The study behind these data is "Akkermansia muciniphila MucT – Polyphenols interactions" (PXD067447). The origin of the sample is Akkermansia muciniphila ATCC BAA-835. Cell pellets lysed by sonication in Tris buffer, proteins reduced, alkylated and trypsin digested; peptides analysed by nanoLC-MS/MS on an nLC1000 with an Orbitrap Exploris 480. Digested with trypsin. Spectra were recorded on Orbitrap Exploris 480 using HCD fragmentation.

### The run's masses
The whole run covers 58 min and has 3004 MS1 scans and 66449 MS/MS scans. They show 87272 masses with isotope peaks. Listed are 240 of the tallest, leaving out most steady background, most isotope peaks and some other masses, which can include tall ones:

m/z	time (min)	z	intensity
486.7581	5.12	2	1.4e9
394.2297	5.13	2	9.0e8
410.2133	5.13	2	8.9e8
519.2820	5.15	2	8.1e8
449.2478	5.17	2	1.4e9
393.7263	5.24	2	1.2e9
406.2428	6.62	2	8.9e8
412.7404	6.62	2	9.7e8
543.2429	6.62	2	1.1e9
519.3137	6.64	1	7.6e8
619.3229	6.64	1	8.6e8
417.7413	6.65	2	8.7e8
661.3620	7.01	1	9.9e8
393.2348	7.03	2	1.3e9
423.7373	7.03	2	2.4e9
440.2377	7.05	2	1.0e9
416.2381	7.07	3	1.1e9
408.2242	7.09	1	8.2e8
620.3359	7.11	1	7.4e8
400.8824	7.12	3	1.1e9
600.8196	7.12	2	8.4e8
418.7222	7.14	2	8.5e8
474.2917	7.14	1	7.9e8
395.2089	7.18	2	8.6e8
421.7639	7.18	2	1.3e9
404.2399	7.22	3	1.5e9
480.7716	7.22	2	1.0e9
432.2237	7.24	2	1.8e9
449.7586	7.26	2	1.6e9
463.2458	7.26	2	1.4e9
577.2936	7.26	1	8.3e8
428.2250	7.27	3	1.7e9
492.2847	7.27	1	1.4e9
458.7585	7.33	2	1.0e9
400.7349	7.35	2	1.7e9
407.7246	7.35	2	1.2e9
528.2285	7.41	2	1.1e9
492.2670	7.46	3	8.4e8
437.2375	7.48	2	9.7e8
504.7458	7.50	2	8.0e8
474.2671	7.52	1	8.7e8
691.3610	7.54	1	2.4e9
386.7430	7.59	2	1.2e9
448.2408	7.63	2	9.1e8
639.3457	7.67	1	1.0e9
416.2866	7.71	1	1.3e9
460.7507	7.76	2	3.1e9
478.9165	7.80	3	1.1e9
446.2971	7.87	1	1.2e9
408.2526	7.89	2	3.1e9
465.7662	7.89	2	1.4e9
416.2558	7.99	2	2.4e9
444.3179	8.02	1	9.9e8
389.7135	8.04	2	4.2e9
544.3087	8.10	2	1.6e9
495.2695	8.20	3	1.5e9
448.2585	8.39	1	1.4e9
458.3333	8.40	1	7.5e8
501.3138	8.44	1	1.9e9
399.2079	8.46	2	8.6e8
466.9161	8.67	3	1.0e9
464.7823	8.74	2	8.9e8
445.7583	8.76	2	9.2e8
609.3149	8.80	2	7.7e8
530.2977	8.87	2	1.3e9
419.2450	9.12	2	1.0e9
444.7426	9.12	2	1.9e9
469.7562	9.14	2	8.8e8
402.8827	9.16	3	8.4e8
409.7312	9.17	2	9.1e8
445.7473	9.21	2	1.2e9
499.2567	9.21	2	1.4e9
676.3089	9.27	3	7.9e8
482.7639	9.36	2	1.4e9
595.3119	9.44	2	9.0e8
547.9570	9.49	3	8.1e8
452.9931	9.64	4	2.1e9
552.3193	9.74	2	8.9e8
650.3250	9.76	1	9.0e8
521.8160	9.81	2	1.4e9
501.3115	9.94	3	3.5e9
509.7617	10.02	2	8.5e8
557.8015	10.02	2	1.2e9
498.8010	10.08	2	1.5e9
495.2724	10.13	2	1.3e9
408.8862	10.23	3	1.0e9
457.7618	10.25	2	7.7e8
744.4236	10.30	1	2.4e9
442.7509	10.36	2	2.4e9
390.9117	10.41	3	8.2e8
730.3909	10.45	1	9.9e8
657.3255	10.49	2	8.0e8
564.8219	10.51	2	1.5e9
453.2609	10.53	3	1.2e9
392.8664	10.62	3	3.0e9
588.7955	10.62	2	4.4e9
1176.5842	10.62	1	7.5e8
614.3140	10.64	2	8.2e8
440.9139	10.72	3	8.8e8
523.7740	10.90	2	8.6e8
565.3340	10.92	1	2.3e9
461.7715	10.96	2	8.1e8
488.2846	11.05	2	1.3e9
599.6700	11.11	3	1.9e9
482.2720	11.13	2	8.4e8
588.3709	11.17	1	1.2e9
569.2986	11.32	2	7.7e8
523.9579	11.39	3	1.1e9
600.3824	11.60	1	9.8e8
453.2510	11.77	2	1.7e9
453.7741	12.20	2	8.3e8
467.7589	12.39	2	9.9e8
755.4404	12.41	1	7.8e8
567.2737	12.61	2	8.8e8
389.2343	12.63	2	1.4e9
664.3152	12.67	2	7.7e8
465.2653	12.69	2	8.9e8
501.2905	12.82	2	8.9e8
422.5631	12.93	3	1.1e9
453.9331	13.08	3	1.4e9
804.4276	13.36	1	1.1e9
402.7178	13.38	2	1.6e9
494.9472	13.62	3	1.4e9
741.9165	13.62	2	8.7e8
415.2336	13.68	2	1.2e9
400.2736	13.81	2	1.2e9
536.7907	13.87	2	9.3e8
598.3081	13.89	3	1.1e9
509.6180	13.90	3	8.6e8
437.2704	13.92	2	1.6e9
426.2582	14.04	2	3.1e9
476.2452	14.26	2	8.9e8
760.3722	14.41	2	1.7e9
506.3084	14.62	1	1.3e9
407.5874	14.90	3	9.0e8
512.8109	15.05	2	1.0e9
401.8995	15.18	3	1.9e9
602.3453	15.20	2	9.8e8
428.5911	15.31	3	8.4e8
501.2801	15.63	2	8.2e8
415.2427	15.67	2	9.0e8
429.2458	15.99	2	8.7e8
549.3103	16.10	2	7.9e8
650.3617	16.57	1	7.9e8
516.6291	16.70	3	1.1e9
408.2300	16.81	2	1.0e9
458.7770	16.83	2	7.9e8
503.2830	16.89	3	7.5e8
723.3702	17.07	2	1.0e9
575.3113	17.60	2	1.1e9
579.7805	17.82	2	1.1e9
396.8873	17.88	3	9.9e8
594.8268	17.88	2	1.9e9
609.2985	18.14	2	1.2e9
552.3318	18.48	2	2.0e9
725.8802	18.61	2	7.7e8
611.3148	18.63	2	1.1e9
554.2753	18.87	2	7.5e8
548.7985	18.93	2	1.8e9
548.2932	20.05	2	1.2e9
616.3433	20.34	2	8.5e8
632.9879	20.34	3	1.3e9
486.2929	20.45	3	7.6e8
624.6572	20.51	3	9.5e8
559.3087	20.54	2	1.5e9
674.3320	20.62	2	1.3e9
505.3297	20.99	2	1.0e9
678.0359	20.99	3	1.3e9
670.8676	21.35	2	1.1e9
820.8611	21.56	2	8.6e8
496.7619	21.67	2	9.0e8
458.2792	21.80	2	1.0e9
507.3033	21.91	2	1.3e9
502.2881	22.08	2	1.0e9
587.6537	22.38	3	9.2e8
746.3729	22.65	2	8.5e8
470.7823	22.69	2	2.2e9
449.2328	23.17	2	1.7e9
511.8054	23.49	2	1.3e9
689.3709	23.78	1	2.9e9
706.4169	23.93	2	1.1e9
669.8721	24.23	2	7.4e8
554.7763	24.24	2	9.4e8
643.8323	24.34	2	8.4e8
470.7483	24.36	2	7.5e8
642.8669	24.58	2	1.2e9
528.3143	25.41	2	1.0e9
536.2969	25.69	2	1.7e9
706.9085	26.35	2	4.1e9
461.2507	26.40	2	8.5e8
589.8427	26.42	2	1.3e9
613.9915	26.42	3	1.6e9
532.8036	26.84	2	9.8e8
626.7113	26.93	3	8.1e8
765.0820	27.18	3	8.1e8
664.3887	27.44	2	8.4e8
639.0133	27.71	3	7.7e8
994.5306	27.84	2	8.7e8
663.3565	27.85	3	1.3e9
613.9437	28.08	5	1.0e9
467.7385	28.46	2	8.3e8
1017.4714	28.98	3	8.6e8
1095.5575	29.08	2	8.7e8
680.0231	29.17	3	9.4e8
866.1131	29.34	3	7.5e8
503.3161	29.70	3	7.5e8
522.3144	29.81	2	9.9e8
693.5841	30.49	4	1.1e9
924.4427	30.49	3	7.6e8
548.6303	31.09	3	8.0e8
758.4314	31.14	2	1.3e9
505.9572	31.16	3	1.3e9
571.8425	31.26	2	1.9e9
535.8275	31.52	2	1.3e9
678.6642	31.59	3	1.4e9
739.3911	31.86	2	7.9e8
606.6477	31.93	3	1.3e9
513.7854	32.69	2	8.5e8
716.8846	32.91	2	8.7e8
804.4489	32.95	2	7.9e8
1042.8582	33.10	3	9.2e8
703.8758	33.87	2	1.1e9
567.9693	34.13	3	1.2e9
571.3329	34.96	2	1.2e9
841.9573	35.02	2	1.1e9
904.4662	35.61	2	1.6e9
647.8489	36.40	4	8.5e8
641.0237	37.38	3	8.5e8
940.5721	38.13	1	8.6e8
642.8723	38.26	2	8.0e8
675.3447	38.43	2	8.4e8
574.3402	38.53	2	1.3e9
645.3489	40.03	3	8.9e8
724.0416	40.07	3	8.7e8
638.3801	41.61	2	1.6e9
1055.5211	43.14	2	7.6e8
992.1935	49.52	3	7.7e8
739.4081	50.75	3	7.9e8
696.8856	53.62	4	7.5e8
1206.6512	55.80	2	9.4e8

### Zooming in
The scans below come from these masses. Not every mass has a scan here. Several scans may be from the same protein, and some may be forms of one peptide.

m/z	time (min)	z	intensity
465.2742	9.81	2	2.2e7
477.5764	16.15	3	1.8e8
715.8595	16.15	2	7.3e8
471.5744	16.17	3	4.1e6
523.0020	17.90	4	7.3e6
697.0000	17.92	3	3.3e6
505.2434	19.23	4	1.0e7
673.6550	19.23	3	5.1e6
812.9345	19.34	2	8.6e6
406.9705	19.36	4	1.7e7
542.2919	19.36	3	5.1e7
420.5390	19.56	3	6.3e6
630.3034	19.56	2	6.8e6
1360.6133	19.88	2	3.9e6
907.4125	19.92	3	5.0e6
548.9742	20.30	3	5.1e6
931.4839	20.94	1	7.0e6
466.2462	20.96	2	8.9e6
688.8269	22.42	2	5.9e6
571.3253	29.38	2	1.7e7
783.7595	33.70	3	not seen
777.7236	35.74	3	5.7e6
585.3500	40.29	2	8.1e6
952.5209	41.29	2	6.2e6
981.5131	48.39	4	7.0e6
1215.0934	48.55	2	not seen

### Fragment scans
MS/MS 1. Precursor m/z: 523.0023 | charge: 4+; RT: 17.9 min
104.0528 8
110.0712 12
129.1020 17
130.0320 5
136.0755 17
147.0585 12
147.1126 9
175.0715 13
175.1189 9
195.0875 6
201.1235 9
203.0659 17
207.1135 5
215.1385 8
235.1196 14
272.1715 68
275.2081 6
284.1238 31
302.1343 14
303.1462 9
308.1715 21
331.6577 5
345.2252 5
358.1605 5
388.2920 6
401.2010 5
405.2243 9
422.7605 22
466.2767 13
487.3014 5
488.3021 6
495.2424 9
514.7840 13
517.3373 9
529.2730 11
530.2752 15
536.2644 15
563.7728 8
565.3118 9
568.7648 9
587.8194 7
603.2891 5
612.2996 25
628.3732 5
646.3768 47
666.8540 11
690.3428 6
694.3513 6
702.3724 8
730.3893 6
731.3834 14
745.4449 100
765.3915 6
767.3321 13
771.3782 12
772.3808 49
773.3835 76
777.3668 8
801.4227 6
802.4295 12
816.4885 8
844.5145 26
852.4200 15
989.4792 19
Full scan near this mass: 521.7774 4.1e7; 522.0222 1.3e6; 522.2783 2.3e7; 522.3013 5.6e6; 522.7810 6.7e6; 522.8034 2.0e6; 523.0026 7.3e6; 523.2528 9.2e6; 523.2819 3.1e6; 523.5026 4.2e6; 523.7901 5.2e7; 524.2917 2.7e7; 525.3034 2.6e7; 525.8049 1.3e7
Interpretation: HGIPMC(+71.04)GVPHHSAEGYIGR
Probability correct: 90%
From: DNA mismatch repair protein MutS (mutS, B2UMX9)
What each peak is: 612.30 is y11 2+, 308.17 is b3, 989.48 is y9, 136.08 is imm. Y, 852.42 is y8, 536.26 is b5, 767.33 is b7, 110.07 is imm. H, 405.22 is b4, 175.12 is y1, 495.24 is y9 2+, 565.31 is y5, 104.05 is imm. M, 563.77 is y10 2+, 777.37 is y14 2+, 694.35 is y6, 195.09 is b2, 765.39 is y7, 690.34 is y13 2+, 603.29 is y11-H2O 2+, 345.23 is y3

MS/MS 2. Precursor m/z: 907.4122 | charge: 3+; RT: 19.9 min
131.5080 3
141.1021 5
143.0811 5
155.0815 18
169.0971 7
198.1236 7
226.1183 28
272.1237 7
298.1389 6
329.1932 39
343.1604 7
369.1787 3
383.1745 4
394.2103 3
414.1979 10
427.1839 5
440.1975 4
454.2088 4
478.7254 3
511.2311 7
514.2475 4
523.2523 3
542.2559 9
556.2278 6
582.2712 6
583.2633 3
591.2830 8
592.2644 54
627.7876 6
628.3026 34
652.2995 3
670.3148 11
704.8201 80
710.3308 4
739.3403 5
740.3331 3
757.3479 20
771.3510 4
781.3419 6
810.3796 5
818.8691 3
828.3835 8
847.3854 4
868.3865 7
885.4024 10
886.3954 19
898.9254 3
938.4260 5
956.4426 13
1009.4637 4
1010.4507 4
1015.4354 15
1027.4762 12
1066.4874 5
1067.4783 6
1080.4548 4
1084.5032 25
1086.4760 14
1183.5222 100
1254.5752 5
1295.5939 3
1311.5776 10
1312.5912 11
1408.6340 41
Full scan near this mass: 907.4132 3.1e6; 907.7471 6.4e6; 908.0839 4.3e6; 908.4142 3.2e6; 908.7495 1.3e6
Interpretation: AAEAAQQSAGAAGPMPGAPAEEEPSDGPR
Probability correct: 99%
From: Chaperone protein DnaK (dnaK, B2UKV6)
What each peak is: 1183.52 is y11, 704.82 is y14 2+, 592.26 is y11 2+, 1408.63 is y14, 329.19 is y3, 628.30 is y6, 226.12 is int(AGP), 1084.50 is b13, 757.35 is b8, 886.40 is y8, 155.08 is int(GP), 1015.44 is y9, 1086.48 is y10, 956.44 is b11, 1027.48 is b12, 1312.59 is b15, 670.31 is b7, 414.20 is b5, 1311.58 is y13, 885.40 is b10, 542.26 is b6, 828.38 is b9, 272.12 is b3, 868.39 is b10-NH3, 343.16 is b4, 169.10 is int(AP), 627.79 is y12 2+, 1067.48 is b13-NH3, 556.23 is int(PAEEE), 298.14 is int(PAE), 739.34 is b8-H2O, 141.10 is int(AP-CO), 810.38 is b9-H2O, 1066.49 is b13-H2O, 938.43 is b11-H2O, 143.08 is b2, 427.18 is int(PAEE), 1010.45 is b12-NH3, 1009.46 is b12-H2O, 454.21 is int(PMPGA), 847.39 is y17 2+, 383.17 is int(GPMP), 583.26 is y11-H2O 2+, 652.30 is b7-H2O, 523.25 is int(PGAPAE), 369.18 is int(APAE), 394.21 is int(PGAPA), 818.87 is y16 2+

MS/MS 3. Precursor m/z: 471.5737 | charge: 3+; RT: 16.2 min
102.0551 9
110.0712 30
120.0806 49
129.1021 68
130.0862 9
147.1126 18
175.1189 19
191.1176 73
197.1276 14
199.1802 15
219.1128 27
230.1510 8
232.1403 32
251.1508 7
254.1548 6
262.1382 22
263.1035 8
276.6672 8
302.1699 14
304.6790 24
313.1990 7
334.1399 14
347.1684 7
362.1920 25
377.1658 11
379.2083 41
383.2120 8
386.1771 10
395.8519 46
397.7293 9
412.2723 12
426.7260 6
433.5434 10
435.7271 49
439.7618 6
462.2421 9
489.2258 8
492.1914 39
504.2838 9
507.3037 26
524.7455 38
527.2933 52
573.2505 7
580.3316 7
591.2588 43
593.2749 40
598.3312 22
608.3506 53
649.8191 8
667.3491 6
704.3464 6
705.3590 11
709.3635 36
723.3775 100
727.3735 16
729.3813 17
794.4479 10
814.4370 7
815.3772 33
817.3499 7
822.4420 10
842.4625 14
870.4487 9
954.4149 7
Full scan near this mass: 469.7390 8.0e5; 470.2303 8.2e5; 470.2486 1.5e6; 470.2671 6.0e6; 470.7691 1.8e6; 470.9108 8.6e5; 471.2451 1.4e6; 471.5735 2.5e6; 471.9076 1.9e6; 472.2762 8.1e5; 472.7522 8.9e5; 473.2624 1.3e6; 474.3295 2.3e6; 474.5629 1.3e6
Interpretation: GRVVDAE(-18.01)IVDDDK
Probability correct: 90%
From: Chaperone protein DnaK (dnaK, B2UKV6)
What each peak is: 129.10 is y1-H2O, 527.29 is b5, 591.26 is y5, 492.19 is y4, 709.36 is b7, 815.38 is y7, 598.33 is b6, 262.14 is y2, 147.11 is y1, 412.27 is b4, 377.17 is y3, 822.44 is b8, 794.45 is a8, 130.09 is y1-NH3, 313.20 is b3, 573.25 is y5-H2O, 704.35 is y6

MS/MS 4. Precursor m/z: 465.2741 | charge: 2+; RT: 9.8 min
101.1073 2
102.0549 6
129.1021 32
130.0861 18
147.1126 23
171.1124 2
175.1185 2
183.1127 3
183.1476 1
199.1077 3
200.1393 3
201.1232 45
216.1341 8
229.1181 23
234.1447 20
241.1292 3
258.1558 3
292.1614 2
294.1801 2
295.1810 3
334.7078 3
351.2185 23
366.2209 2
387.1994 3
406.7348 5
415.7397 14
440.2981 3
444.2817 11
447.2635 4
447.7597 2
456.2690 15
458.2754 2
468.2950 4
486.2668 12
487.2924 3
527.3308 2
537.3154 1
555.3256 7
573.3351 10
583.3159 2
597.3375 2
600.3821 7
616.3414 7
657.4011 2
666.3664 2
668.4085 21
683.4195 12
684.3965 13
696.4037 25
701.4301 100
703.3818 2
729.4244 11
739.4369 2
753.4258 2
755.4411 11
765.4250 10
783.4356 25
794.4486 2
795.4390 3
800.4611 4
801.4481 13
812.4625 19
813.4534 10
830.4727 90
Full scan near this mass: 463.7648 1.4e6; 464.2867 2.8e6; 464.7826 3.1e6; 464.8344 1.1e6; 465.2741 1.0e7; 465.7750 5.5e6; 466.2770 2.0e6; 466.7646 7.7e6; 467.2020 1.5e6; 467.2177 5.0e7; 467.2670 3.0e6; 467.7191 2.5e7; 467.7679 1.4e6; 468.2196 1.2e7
Interpretation: not identified

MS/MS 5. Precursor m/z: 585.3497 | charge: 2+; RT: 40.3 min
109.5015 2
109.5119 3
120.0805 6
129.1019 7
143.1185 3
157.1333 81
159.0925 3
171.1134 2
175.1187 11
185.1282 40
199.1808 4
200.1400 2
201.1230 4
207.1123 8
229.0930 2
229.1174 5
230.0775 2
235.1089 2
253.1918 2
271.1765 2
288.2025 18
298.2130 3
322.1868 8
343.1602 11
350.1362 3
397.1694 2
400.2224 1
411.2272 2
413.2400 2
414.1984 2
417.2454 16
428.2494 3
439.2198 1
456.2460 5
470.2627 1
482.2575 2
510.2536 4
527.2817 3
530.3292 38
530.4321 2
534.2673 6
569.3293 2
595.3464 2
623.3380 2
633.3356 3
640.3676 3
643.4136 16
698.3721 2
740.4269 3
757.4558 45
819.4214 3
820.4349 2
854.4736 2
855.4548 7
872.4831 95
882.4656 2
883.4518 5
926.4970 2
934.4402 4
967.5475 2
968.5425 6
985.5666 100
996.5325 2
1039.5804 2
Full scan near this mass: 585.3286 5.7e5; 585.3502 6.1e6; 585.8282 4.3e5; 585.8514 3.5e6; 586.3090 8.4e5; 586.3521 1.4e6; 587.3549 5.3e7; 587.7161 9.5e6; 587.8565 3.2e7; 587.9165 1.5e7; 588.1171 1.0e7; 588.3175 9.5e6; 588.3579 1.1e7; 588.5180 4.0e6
Interpretation: AIIDNLLEIR
Probability correct: 99%
From: Alpha amylase catalytic region (Amuc_1812, B2UN19)
What each peak is: 985.57 is y8, 872.48 is y7, 157.13 is a2, 757.46 is y6, 185.13 is b2, 530.33 is y4, 288.20 is y2, 417.25 is y3, 643.41 is y5, 175.12 is y1, 343.16 is int(IDN), 855.45 is y7-NH3, 968.54 is y8-NH3, 229.12 is int(ID), 456.25 is int(IIDN), 510.25 is b5-NH3, 201.12 is int(ID-CO), 740.43 is y6-NH3, 527.28 is b5, 640.37 is b6, 298.21 is b3, 967.55 is y8-H2O, 623.34 is b6-NH3, 413.24 is b4, 854.47 is y7-H2O, 230.08 is int(DN), 271.18 is y2-NH3, 470.26 is int(NLLE), 400.22 is y3-NH3

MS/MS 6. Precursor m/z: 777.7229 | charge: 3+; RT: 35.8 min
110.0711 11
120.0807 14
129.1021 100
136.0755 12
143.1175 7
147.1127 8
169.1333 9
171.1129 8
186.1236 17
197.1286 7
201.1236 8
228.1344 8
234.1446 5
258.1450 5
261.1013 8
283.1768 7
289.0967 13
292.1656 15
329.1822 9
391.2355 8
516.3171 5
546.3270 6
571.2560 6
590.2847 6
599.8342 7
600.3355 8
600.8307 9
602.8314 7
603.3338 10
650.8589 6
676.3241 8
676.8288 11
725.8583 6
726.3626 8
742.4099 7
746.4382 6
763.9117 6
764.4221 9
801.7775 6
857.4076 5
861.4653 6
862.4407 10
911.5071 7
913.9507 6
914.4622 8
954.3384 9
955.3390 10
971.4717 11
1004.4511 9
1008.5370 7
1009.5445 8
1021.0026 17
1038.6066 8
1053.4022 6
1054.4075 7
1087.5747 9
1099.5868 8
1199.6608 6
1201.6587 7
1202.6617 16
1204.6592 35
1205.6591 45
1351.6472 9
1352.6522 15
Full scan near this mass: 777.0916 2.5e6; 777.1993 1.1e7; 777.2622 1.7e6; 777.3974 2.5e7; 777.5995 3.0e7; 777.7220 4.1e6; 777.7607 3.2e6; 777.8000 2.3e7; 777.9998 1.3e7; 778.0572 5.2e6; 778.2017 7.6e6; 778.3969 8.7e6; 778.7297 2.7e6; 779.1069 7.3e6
Interpretation: YKVDLFDVPLHYNMYQASK
Probability correct: 90%
From: Alpha amylase catalytic region (Amuc_1812, B2UN19)
What each peak is: 129.10 is y1-H2O, 1352.65 is y11 isotope, 292.17 is b2, 120.08 is imm. F, 136.08 is imm. Y, 676.83 is y11 2+ isotope, 110.07 is imm. H, 1351.65 is y11, 1004.45 is y8, 726.36 is y12 2+ isotope, 147.11 is y1, 391.24 is b3, 676.32 is y11 2+, 725.86 is y12 2+, 571.26 is y9 2+, 234.14 is y2

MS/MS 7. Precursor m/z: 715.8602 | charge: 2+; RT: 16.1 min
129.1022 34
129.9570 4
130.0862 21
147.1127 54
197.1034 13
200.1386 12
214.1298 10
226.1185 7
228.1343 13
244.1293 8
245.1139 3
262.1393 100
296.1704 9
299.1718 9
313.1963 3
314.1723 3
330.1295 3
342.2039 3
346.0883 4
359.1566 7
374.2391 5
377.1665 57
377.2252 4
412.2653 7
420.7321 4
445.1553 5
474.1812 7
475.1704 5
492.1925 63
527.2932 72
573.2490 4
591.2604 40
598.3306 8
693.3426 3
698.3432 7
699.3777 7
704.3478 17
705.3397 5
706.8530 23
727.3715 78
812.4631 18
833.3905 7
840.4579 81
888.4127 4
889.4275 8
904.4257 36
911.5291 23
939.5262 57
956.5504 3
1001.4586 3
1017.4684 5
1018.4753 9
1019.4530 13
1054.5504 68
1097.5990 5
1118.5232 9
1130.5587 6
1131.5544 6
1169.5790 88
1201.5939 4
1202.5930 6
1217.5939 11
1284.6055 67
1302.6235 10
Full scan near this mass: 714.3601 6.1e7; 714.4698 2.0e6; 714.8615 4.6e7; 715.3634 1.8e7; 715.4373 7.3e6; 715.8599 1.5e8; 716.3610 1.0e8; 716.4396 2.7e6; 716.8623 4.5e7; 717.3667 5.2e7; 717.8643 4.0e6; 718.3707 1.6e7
Against scan 3, this peptide measures about 18.01 Da heavier. Recurring here: scan 3's b5, b6, y1, y2, y3, y4, y5 and y6. Shifted by that mass: that scan's b7 to 727.37, b8 to 840.46, y7 to 833.39.
Interpretation: GRVVDAEIVDDDK
Probability correct: 99%
From: Chaperone protein DnaK (dnaK, B2UKV6)
What each peak is: 262.14 is y2, 1169.58 is b11, 840.46 is b8, 727.37 is b7, 527.29 is b5, 1054.55 is b10, 1284.61 is b12, 492.19 is y4, 377.17 is y3, 939.53 is b9, 147.11 is y1, 591.26 is y5, 904.43 is y8, 129.10 is y1-H2O, 911.53 is a9, 706.85 is p-H2O 2+, 130.09 is y1-NH3, 812.46 is a8, 704.35 is y6, 197.10 is b2-NH3, 1019.45 is y9, 1217.59 is y11, 214.13 is b2, 1118.52 is y10, 296.17 is b3-NH3, 244.13 is y2-H2O, 598.33 is b6, 412.27 is b4, 474.18 is y4-H2O, 699.38 is a7, 359.16 is y3-H2O, 833.39 is y7, 445.16 is int(VDDD), 475.17 is y4-NH3, 420.73 is b8 2+, 573.25 is y5-H2O, 346.09 is int(DDD), 313.20 is b3, 314.17 is int(VVD), 245.11 is y2-NH3, 342.20 is int(EIV), 330.13 is int(VDD)

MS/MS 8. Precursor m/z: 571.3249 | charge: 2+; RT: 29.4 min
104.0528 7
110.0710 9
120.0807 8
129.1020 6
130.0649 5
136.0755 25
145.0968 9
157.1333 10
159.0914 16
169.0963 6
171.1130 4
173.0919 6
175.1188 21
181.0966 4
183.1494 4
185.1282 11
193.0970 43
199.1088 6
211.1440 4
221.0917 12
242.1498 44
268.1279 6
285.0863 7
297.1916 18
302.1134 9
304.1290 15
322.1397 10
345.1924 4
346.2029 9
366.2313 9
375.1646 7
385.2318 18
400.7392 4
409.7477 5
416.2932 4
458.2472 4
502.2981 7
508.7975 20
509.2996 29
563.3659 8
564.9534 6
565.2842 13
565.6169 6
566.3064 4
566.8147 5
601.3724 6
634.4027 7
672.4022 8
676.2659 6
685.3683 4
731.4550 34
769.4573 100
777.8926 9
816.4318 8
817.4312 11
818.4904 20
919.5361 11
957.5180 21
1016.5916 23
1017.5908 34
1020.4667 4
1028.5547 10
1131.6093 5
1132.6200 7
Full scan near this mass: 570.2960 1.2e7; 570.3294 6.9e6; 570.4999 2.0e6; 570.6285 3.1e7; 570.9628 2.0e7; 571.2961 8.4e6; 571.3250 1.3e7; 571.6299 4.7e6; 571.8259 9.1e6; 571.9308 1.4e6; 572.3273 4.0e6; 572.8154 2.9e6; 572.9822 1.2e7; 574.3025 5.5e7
Interpretation: LAGMPAVIVDR
Probability correct: 99%
From: DNA mismatch repair protein MutS (mutS, B2UMX9)
What each peak is: 769.46 is y7, 242.15 is b3, 957.52 is y9, 175.12 is y1, 385.23 is y7 2+, 185.13 is b2, 157.13 is a2, 1028.55 is y10, 672.40 is y6, 104.05 is imm. M, 502.30 is y4, 601.37 is y5

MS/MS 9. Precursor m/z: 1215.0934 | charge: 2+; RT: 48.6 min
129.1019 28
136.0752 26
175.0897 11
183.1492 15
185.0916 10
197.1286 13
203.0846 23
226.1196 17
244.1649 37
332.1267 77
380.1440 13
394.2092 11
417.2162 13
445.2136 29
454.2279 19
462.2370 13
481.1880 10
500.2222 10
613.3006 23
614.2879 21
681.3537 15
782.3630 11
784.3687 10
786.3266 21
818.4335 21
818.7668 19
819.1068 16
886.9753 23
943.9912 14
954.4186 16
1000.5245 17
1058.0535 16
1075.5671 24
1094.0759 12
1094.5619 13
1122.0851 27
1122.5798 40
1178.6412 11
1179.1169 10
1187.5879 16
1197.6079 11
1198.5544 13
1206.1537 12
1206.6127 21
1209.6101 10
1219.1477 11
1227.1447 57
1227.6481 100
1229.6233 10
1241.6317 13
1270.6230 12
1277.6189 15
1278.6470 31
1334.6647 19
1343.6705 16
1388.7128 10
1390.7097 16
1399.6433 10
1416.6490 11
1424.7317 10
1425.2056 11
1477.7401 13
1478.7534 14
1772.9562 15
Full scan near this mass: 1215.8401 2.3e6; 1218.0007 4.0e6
Interpretation: ELADLEDILSAAAADSGINGQAER
Probability correct: 60%
Other possibilities: ESSPVHTPHGTVHVKTSFMHGR at M+1 (10%)
Another sequence also explains some of the peaks.
From: Glycosyltransferase family 2 protein (CXU22_05135, A0A2N8HDH9), if the peptide is right
What each peak is for the leading candidate: 1241.63 is b12, 1399.64 is y15-H2O

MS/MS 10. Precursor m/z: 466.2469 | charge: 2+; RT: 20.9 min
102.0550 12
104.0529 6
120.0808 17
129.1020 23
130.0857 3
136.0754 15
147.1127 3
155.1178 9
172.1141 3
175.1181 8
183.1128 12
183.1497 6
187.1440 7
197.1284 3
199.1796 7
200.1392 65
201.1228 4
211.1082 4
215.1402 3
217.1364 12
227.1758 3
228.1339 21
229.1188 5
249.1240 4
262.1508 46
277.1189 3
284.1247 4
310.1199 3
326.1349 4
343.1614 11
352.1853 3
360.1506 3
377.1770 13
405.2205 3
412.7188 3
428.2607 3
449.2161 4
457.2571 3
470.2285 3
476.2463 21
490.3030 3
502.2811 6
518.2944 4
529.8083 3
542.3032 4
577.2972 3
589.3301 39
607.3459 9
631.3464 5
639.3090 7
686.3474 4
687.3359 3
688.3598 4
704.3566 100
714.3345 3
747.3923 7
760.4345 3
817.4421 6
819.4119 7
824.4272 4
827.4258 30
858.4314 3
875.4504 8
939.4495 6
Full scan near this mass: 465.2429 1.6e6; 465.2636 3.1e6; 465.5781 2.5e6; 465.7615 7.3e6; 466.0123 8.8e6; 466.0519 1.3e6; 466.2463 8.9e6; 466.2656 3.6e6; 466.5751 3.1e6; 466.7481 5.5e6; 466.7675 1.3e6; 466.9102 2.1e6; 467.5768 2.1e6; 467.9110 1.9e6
Interpretation: NLDLVDSR
Probability correct: 99%
From: DNA mismatch repair protein MutS (mutS, B2UMX9)
What each peak is: 704.36 is y6, 200.14 is a2, 262.15 is y2, 589.33 is y5, 476.25 is y4, 228.13 is b2, 377.18 is y3, 343.16 is b3, 175.12 is y1, 817.44 is y7, 229.12 is int(LD), 201.12 is int(LD-CO), 686.35 is y6-H2O, 211.11 is b2-NH3, 326.13 is b3-NH3, 687.34 is y6-NH3, 360.15 is y3-NH3

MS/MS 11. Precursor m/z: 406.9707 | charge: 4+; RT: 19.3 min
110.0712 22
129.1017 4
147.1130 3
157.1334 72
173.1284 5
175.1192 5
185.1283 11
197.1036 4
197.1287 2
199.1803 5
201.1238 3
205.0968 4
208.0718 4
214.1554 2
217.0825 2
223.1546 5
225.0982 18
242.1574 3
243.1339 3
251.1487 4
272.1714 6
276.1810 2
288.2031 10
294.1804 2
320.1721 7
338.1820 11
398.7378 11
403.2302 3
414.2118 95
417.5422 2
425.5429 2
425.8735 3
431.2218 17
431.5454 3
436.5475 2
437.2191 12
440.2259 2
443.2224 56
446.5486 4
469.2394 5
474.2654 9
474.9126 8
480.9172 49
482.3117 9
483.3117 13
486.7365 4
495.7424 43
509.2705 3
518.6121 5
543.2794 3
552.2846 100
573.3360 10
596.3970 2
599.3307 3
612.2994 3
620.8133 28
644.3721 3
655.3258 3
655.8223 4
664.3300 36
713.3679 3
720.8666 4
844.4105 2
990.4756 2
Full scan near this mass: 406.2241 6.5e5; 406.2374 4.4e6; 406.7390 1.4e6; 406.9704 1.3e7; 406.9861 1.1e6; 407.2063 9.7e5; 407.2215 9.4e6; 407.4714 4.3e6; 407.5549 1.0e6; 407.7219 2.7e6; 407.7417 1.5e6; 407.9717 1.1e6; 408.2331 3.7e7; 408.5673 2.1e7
Interpretation: AILSHLEMNSTRPR
Probability correct: 99%
From: DNA mismatch repair protein MutS (mutS, B2UMX9)
What each peak is: 552.28 is y9 2+, 414.21 is y10 3+, 157.13 is a2, 443.22 is y11 3+, 480.92 is y12 3+, 495.74 is y8 2+, 664.33 is y11 2+, 620.81 is y10 2+, 110.07 is imm. H, 225.10 is int(SH), 431.22 is y7 2+, 338.18 is int(LSH), 185.13 is b2, 320.17 is int(LSH-H2O), 272.17 is y2, 518.61 is y13 3+, 223.15 is int(HL-CO), 173.13 is int(LS-CO), 175.12 is y1, 486.74 is y8-H2O 2+, 251.15 is int(HL), 655.82 is y11-NH3 2+, 197.10 is int(SH-CO), 720.87 is y12 2+, 713.37 is y6-NH3, 655.33 is y11-H2O 2+, 599.33 is y5-NH3, 612.30 is y10-NH3 2+, 201.12 is int(LS), 543.28 is y9-H2O 2+, 243.13 is int(LE), 844.41 is y7-NH3, 990.48 is y8

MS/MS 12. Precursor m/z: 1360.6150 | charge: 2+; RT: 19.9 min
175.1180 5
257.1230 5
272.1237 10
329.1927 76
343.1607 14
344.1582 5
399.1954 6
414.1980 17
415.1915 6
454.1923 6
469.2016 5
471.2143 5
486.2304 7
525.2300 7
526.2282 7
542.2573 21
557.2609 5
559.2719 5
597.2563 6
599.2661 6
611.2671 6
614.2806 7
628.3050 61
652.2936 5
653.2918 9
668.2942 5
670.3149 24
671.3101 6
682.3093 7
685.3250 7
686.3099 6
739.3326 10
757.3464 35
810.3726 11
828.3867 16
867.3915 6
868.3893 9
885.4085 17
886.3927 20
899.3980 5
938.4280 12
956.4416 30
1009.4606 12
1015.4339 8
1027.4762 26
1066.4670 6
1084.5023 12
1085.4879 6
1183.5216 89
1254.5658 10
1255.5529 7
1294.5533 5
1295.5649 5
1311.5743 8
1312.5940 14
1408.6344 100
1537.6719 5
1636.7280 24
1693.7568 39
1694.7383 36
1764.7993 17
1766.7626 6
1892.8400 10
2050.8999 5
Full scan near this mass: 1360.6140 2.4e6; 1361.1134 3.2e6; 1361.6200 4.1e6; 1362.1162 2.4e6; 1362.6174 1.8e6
The same neutral mass as scan 2, in a different charge state and at about the same time. Shared peaks include scan 2's b15, y3, y6, y8, y9, y11, y13 and y14.
Interpretation: AAEAAQQSAGAAGPMPGAPAEEEPSDGPR
Probability correct: 99%
From: Chaperone protein DnaK (dnaK, B2UKV6)
What each peak is: 1408.63 is y14, 1183.52 is y11, 329.19 is y3, 628.31 is y6, 1693.76 is y17, 757.35 is b8, 956.44 is b11, 1027.48 is b12, 1636.73 is y16, 670.31 is b7, 542.26 is b6, 886.39 is y8, 414.20 is b5, 1764.80 is y18, 885.41 is b10, 828.39 is b9, 343.16 is b4, 1312.59 is b15, 1084.50 is b13, 1009.46 is b12-H2O, 938.43 is b11-H2O, 810.37 is b9-H2O, 739.33 is b8-H2O, 1254.57 is y12, 272.12 is b3, 1892.84 is y20, 653.29 is b7-NH3, 1015.43 is y9, 1311.57 is y13, 525.23 is b6-NH3, 867.39 is b10-H2O, 415.19 is int(AQQS), 454.19 is int(PSDGP), 399.20 is int(AAQQ), 2050.90 is y22, 257.12 is int(QQ), 1295.56 is b15-NH3, 175.12 is y1, 1294.55 is y13-NH3, 344.16 is int(QQS)

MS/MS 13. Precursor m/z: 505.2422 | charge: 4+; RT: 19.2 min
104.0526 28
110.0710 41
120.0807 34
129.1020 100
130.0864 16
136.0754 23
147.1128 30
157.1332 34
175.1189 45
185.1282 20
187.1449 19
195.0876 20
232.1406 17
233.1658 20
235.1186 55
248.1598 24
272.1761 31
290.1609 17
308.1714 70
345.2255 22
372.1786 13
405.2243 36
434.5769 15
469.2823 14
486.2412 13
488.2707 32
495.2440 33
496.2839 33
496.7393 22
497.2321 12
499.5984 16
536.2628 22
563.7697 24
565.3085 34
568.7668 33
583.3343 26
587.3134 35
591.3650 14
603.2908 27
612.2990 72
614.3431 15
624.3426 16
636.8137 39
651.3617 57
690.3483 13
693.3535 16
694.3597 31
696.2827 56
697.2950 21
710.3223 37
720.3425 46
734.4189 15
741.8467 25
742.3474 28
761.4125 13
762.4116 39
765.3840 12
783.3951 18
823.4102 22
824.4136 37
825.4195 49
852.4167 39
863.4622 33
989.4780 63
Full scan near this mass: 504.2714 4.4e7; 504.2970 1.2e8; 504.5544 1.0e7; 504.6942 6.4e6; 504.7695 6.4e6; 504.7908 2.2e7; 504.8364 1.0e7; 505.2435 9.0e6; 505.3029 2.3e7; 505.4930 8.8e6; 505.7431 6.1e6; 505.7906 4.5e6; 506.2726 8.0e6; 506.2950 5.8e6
Against scan 1, the neutral mass is about 71.04 Da lighter. The peaks in common include that scan's y6, y7, y8, y9, y9 2+, y10 2+, y11 2+ and y13 2+. Shifted by that mass, divided by the ion's charge: scan 1's y14 2+ to 741.85.
Interpretation: HGIPMCGVPHHSAEGYIGR
Probability correct: 99%
From: DNA mismatch repair protein MutS (mutS, B2UMX9)
What each peak is: 612.30 is y11 2+, 308.17 is b3, 989.48 is y9, 235.12 is int(PH), 175.12 is y1, 110.07 is imm. H, 852.42 is y8, 405.22 is b4, 565.31 is y5, 495.24 is y9 2+, 694.36 is y6, 742.35 is y14 2+ isotope, 104.05 is imm. M, 603.29 is y11-H2O 2+, 741.85 is y14 2+, 563.77 is y10 2+, 136.08 is imm. Y, 536.26 is b5, 345.23 is y3, 195.09 is b2, 232.14 is y2, 290.16 is b3-H2O, 690.35 is y13 2+, 372.18 is int(PHH), 486.24 is y9-H2O 2+, 765.38 is y7

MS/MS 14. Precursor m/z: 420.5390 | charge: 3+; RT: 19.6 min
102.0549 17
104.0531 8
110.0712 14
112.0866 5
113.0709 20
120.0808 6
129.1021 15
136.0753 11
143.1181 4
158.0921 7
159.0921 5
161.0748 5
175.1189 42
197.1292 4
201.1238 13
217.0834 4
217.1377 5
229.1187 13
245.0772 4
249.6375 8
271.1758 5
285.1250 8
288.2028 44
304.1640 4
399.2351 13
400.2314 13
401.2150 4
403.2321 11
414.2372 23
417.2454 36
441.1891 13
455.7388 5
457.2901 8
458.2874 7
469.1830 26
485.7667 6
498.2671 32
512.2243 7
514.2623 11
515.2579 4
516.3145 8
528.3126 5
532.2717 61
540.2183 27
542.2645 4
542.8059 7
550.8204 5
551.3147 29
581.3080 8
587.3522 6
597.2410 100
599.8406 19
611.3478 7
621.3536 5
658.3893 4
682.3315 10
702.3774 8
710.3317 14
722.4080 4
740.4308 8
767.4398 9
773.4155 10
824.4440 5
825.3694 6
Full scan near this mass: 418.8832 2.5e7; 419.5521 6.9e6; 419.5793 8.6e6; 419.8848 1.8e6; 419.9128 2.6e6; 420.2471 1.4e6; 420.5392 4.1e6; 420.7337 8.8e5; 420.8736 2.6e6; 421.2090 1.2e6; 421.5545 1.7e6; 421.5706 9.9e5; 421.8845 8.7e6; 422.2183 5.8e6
Interpretation: EGYHAGLDELR
Probability correct: 99%
From: DNA mismatch repair protein MutS (mutS, B2UMX9)
What each peak is: 597.24 is b6-H2O, 532.27 is y4, 288.20 is y2, 175.12 is y1, 417.25 is y3, 540.22 is b5-H2O, 469.18 is b4-H2O, 102.05 is a1, 710.33 is b7-H2O, 110.07 is imm. H, 229.12 is int(LD), 399.24 is y3-H2O, 201.12 is int(LD-CO), 136.08 is imm. Y, 514.26 is y4-H2O, 773.42 is y7, 702.38 is y6, 158.09 is y1-NH3, 455.74 is y8 2+, 271.18 is y2-NH3, 112.09 is imm. R-NH3, 245.08 is int(DE), 217.08 is int(DE-CO), 304.16 is y8 3+

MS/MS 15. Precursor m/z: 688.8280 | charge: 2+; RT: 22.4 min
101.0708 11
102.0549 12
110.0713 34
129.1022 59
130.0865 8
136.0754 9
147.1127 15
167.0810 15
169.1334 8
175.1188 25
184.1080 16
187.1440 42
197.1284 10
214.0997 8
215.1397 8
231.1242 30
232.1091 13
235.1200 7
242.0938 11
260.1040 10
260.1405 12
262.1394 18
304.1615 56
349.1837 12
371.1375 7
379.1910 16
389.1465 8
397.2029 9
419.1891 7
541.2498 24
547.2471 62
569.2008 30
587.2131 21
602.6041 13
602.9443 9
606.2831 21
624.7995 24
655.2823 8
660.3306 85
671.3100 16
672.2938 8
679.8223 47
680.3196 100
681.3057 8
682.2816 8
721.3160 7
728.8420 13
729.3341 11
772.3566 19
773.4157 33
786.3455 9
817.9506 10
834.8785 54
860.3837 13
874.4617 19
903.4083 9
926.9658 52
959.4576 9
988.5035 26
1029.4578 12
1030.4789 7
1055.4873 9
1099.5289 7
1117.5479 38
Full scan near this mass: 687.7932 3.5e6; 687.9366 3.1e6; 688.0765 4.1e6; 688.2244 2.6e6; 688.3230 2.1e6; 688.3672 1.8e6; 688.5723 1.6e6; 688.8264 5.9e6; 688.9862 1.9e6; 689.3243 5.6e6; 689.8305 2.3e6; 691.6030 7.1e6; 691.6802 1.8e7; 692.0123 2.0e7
Interpretation: QMENTILGADER
Probability correct: 99%
From: DNA mismatch repair protein MutS (mutS, B2UMX9)
What each peak is: 680.32 is p-NH3 2+, 660.33 is y6, 547.25 is y5, 304.16 is y2, 679.82 is p-H2O 2+, 187.14 is int(TI-CO), 1117.55 is y10, 773.42 is y7, 988.50 is y9, 175.12 is y1, 624.80 is y11 2+, 587.21 is b5-NH3, 874.46 is y8, 232.11 is a2, 102.05 is imm. E, 242.09 is b2-H2O, 101.07 is a1, 260.10 is b2, 197.13 is int(TI-H2O), 1055.49 is b10-H2O, 215.14 is int(TI), 389.15 is b3, 371.14 is b3-H2O, 419.19 is y3, 1099.53 is y10-H2O

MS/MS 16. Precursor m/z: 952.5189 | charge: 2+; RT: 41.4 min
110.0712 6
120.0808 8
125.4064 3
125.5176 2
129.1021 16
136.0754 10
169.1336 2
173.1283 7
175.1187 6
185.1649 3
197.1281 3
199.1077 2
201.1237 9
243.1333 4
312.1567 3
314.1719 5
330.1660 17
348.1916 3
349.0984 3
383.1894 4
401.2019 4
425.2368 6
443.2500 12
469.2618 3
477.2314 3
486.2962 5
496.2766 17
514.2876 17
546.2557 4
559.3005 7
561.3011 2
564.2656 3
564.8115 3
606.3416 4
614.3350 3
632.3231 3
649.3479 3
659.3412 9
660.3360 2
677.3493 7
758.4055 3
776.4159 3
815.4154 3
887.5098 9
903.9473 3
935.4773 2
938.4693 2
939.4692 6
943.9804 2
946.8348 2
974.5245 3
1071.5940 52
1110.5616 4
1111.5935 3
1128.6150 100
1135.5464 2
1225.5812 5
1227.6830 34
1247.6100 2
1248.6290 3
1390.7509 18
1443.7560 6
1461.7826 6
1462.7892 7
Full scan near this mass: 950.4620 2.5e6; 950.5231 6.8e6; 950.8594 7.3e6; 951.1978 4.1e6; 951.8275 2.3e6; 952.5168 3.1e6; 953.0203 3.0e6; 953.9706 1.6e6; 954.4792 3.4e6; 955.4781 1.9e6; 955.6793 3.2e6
Interpretation: SIELAYVGPSPAINAFVR
Probability correct: 99%
From: Putative substrate-binding protein of aliphatic sulfonate ABC transporter (Amuc_0409, B2UND5)
What each peak is: 1128.62 is y11, 1071.59 is y10, 1227.68 is y12, 1390.75 is y13, 514.29 is b5, 330.17 is b3, 496.28 is b5-H2O, 443.25 is b4, 136.08 is imm. Y, 201.12 is b2, 887.51 is y8, 659.34 is b6-H2O, 120.08 is imm. F, 677.35 is b6, 173.13 is a2, 1462.79 is y14 isotope, 425.24 is b4-H2O, 1461.78 is y14, 175.12 is y1, 314.17 is int(ELA), 243.13 is int(IE), 606.34 is y5, 758.41 is b7-H2O, 776.42 is b7, 564.81 is y11 2+, 477.23 is int(ELAY), 312.16 is b3-H2O, 1111.59 is y11-NH3, 348.19 is int(LAY)

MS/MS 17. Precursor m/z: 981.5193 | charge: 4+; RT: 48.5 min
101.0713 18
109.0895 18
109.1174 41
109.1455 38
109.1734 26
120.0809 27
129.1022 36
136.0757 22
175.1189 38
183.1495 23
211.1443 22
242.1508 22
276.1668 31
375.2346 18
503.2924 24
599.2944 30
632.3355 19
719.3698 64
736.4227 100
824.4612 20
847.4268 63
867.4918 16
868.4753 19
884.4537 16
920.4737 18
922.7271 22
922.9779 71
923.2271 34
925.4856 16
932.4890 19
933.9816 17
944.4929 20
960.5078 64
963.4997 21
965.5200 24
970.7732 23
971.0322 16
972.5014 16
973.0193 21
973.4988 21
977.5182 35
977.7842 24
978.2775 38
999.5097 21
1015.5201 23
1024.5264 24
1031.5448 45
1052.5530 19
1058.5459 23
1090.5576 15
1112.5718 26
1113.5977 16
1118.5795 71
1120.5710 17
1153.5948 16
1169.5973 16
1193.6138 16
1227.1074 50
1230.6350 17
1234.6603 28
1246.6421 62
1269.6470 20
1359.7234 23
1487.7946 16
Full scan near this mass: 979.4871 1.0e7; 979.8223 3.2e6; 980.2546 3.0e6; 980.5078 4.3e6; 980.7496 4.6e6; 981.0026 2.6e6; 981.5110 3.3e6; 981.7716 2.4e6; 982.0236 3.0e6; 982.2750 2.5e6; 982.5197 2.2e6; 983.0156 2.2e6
Interpretation: not identified

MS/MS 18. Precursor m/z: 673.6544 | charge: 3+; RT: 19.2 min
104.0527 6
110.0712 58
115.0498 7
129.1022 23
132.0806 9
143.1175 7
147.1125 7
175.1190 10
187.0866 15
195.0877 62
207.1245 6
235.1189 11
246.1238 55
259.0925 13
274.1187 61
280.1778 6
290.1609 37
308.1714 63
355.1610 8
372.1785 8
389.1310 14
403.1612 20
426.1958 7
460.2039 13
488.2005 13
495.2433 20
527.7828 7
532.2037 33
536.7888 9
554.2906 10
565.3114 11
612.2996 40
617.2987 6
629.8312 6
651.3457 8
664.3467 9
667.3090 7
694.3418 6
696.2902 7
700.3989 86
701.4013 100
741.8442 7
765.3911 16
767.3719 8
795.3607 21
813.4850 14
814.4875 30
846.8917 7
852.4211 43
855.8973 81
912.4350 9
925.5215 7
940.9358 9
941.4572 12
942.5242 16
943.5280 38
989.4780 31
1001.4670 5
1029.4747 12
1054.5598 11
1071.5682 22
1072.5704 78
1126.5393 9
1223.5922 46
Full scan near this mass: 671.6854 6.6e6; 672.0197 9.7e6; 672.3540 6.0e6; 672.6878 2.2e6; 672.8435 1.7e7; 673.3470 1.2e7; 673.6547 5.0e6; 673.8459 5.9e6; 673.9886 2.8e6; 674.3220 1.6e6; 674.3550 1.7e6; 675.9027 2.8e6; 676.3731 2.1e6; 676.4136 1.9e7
Interpretation: HGIPMCGVPHHSAEGYIGR at M+1
Probability correct: 99%
From: DNA mismatch repair protein MutS (mutS, B2UMX9)
What each peak is: 855.90 is y16 2+, 308.17 is b3, 195.09 is b2, 110.07 is imm. H, 1223.59 is y11, 852.42 is y8, 612.30 is y11 2+, 290.16 is b3-H2O, 989.48 is y9, 795.36 is b8, 495.24 is y9 2+, 765.39 is y7, 389.13 is int(PMCG), 488.20 is int(PMCGV), 1029.47 is b10, 235.12 is int(PH), 565.31 is y5, 175.12 is y1, 1126.54 is y10, 912.44 is y17 2+, 372.18 is int(PHH), 767.37 is a8, 846.89 is y16-H2O 2+, 741.84 is y14 2+, 696.29 is b7, 207.12 is int(PH-CO), 280.18 is a3, 104.05 is imm. M

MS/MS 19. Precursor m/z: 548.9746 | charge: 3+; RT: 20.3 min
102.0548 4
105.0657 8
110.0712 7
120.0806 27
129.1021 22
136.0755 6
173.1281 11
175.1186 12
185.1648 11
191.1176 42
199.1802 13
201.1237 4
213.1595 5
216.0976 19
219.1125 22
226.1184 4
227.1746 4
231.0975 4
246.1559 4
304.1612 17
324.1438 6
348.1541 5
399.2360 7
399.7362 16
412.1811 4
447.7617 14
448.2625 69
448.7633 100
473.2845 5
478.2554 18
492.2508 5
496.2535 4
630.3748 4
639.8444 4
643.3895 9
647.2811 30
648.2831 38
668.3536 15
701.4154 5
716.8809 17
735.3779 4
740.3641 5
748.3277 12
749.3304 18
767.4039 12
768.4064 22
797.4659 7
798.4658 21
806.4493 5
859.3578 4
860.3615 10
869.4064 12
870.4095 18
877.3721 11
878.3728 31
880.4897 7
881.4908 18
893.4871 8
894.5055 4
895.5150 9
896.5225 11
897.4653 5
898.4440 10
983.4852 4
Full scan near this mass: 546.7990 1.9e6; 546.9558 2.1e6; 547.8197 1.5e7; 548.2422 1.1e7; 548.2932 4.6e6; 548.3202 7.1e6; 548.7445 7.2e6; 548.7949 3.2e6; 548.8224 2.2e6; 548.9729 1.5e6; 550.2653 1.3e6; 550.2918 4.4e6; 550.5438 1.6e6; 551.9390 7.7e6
Interpretation: IVPGAADKSYGIQVAR
Probability correct: 90%
From: DNA mismatch repair protein MutS (mutS, B2UMX9)
What each peak is: 478.26 is y14 3+, 716.88 is y14 2+, 668.35 is y13 2+, 175.12 is y1, 185.16 is a2, 643.39 is y6, 893.49 is y8, 136.08 is imm. Y, 806.45 is y7, 213.16 is b2, 473.28 is y4, 639.84 is y12 2+, 246.16 is y2
Further peaks fit a co-eluting peptide: AFETPMDER (2+, m/z 548.24): 219.11 is b2, 304.16 is y2, 348.15 is b3, 647.28 is y5, 748.33 is y6, 877.37 is y7

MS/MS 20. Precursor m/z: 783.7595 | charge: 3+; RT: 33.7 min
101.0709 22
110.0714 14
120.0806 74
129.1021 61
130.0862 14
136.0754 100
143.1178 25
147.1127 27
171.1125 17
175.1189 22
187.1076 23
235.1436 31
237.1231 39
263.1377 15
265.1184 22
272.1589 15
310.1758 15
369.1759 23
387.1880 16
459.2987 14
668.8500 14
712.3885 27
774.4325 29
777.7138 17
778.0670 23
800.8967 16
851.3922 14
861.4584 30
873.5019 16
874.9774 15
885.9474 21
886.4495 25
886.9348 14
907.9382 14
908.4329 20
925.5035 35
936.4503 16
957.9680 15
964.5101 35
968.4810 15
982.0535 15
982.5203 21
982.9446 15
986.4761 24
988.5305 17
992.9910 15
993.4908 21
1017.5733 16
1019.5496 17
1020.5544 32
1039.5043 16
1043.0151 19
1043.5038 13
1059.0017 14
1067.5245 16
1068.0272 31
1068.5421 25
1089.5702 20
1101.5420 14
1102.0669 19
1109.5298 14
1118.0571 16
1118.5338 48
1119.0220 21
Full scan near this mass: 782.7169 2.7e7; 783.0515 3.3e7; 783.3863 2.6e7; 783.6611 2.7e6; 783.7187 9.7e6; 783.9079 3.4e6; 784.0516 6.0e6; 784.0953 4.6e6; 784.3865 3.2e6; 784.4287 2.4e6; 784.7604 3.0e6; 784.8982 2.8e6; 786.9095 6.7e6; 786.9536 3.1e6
Interpretation: DVTAIKAGKEDLESRLEALYK
Probability correct: 90%
From: Chaperone protein DnaK (dnaK, B2UKV6)
What each peak is: 136.08 is imm. Y, 129.10 is y1-H2O, 925.50 is y16 2+, 1020.55 is b19 2+, 861.46 is y15 2+, 147.11 is y1, 369.18 is b4-H2O, 187.11 is a2, 387.19 is b4, 1017.57 is y18 2+, 272.16 is int(VTA), 310.18 is y2, 982.05 is y17 2+, 130.09 is y1-NH3

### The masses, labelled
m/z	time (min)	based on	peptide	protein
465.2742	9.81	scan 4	not assigned	-
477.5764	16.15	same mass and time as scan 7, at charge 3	GRVVDAEIVDDDK	dnaK
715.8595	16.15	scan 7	GRVVDAEIVDDDK	dnaK
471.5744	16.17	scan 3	GRVVDAE(-18.01)IVDDDK	dnaK
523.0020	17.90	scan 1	HGIPMC(+71.04)GVPHHSAEGYIGR	mutS
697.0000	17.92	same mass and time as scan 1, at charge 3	HGIPMC(+71.04)GVPHHSAEGYIGR	mutS
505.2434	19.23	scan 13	HGIPMCGVPHHSAEGYIGR	mutS
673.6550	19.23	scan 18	HGIPMCGVPHHSAEGYIGR at M+1	mutS
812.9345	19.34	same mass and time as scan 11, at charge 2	AILSHLEMNSTRPR	mutS
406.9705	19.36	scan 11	AILSHLEMNSTRPR	mutS
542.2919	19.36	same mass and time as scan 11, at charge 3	AILSHLEMNSTRPR	mutS
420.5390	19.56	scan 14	EGYHAGLDELR	mutS
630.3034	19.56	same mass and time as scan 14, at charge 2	EGYHAGLDELR	mutS
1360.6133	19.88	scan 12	AAEAAQQSAGAAGPMPGAPAEEEPSDGPR	dnaK
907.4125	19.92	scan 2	AAEAAQQSAGAAGPMPGAPAEEEPSDGPR	dnaK
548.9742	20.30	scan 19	IVPGAADKSYGIQVAR	mutS
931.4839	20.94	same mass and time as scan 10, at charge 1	NLDLVDSR	mutS
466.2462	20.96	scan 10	NLDLVDSR	mutS
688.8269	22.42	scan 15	QMENTILGADER	mutS
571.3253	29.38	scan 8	LAGMPAVIVDR	mutS
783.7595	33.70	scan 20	DVTAIKAGKEDLESRLEALYK	dnaK
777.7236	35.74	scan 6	YKVDLFDVPLHYNMYQASK	Alpha amylase catalytic region (B2UN19)
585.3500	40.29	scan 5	AIIDNLLEIR	Alpha amylase catalytic region (B2UN19)
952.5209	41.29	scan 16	SIELAYVGPSPAINAFVR	Putative substrate-binding protein of aliphatic sulfonate ABC transporter (B2UND5)
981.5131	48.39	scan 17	not assigned	-
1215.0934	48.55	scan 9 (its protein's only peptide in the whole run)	ELADLEDILSAAAADSGINGQAER (uncertain)	Glycosyltransferase family 2 protein (A0A2N8HDH9), if the peptide is right (rests on one peptide)

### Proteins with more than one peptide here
- Scans 1, 8, 10, 11, 13, 14, 15, 18 and 19: 7 peptides of DNA mismatch repair protein MutS (mutS, B2UMX9). These scans cover residues 48-66, 257-264, 412-422, 493-504, 749-775 and 778-791 of its 823 residues.
- Scans 2, 3, 7, 12 and 20: 3 peptides of Chaperone protein DnaK (dnaK, B2UKV6). These scans cover residues 577-626 and 630-642 of its 642 residues.
- Scans 5 and 6: 2 peptides of Alpha amylase catalytic region (Amuc_1812, B2UN19). These scans cover residues 280-298 and 379-388 of its 492 residues.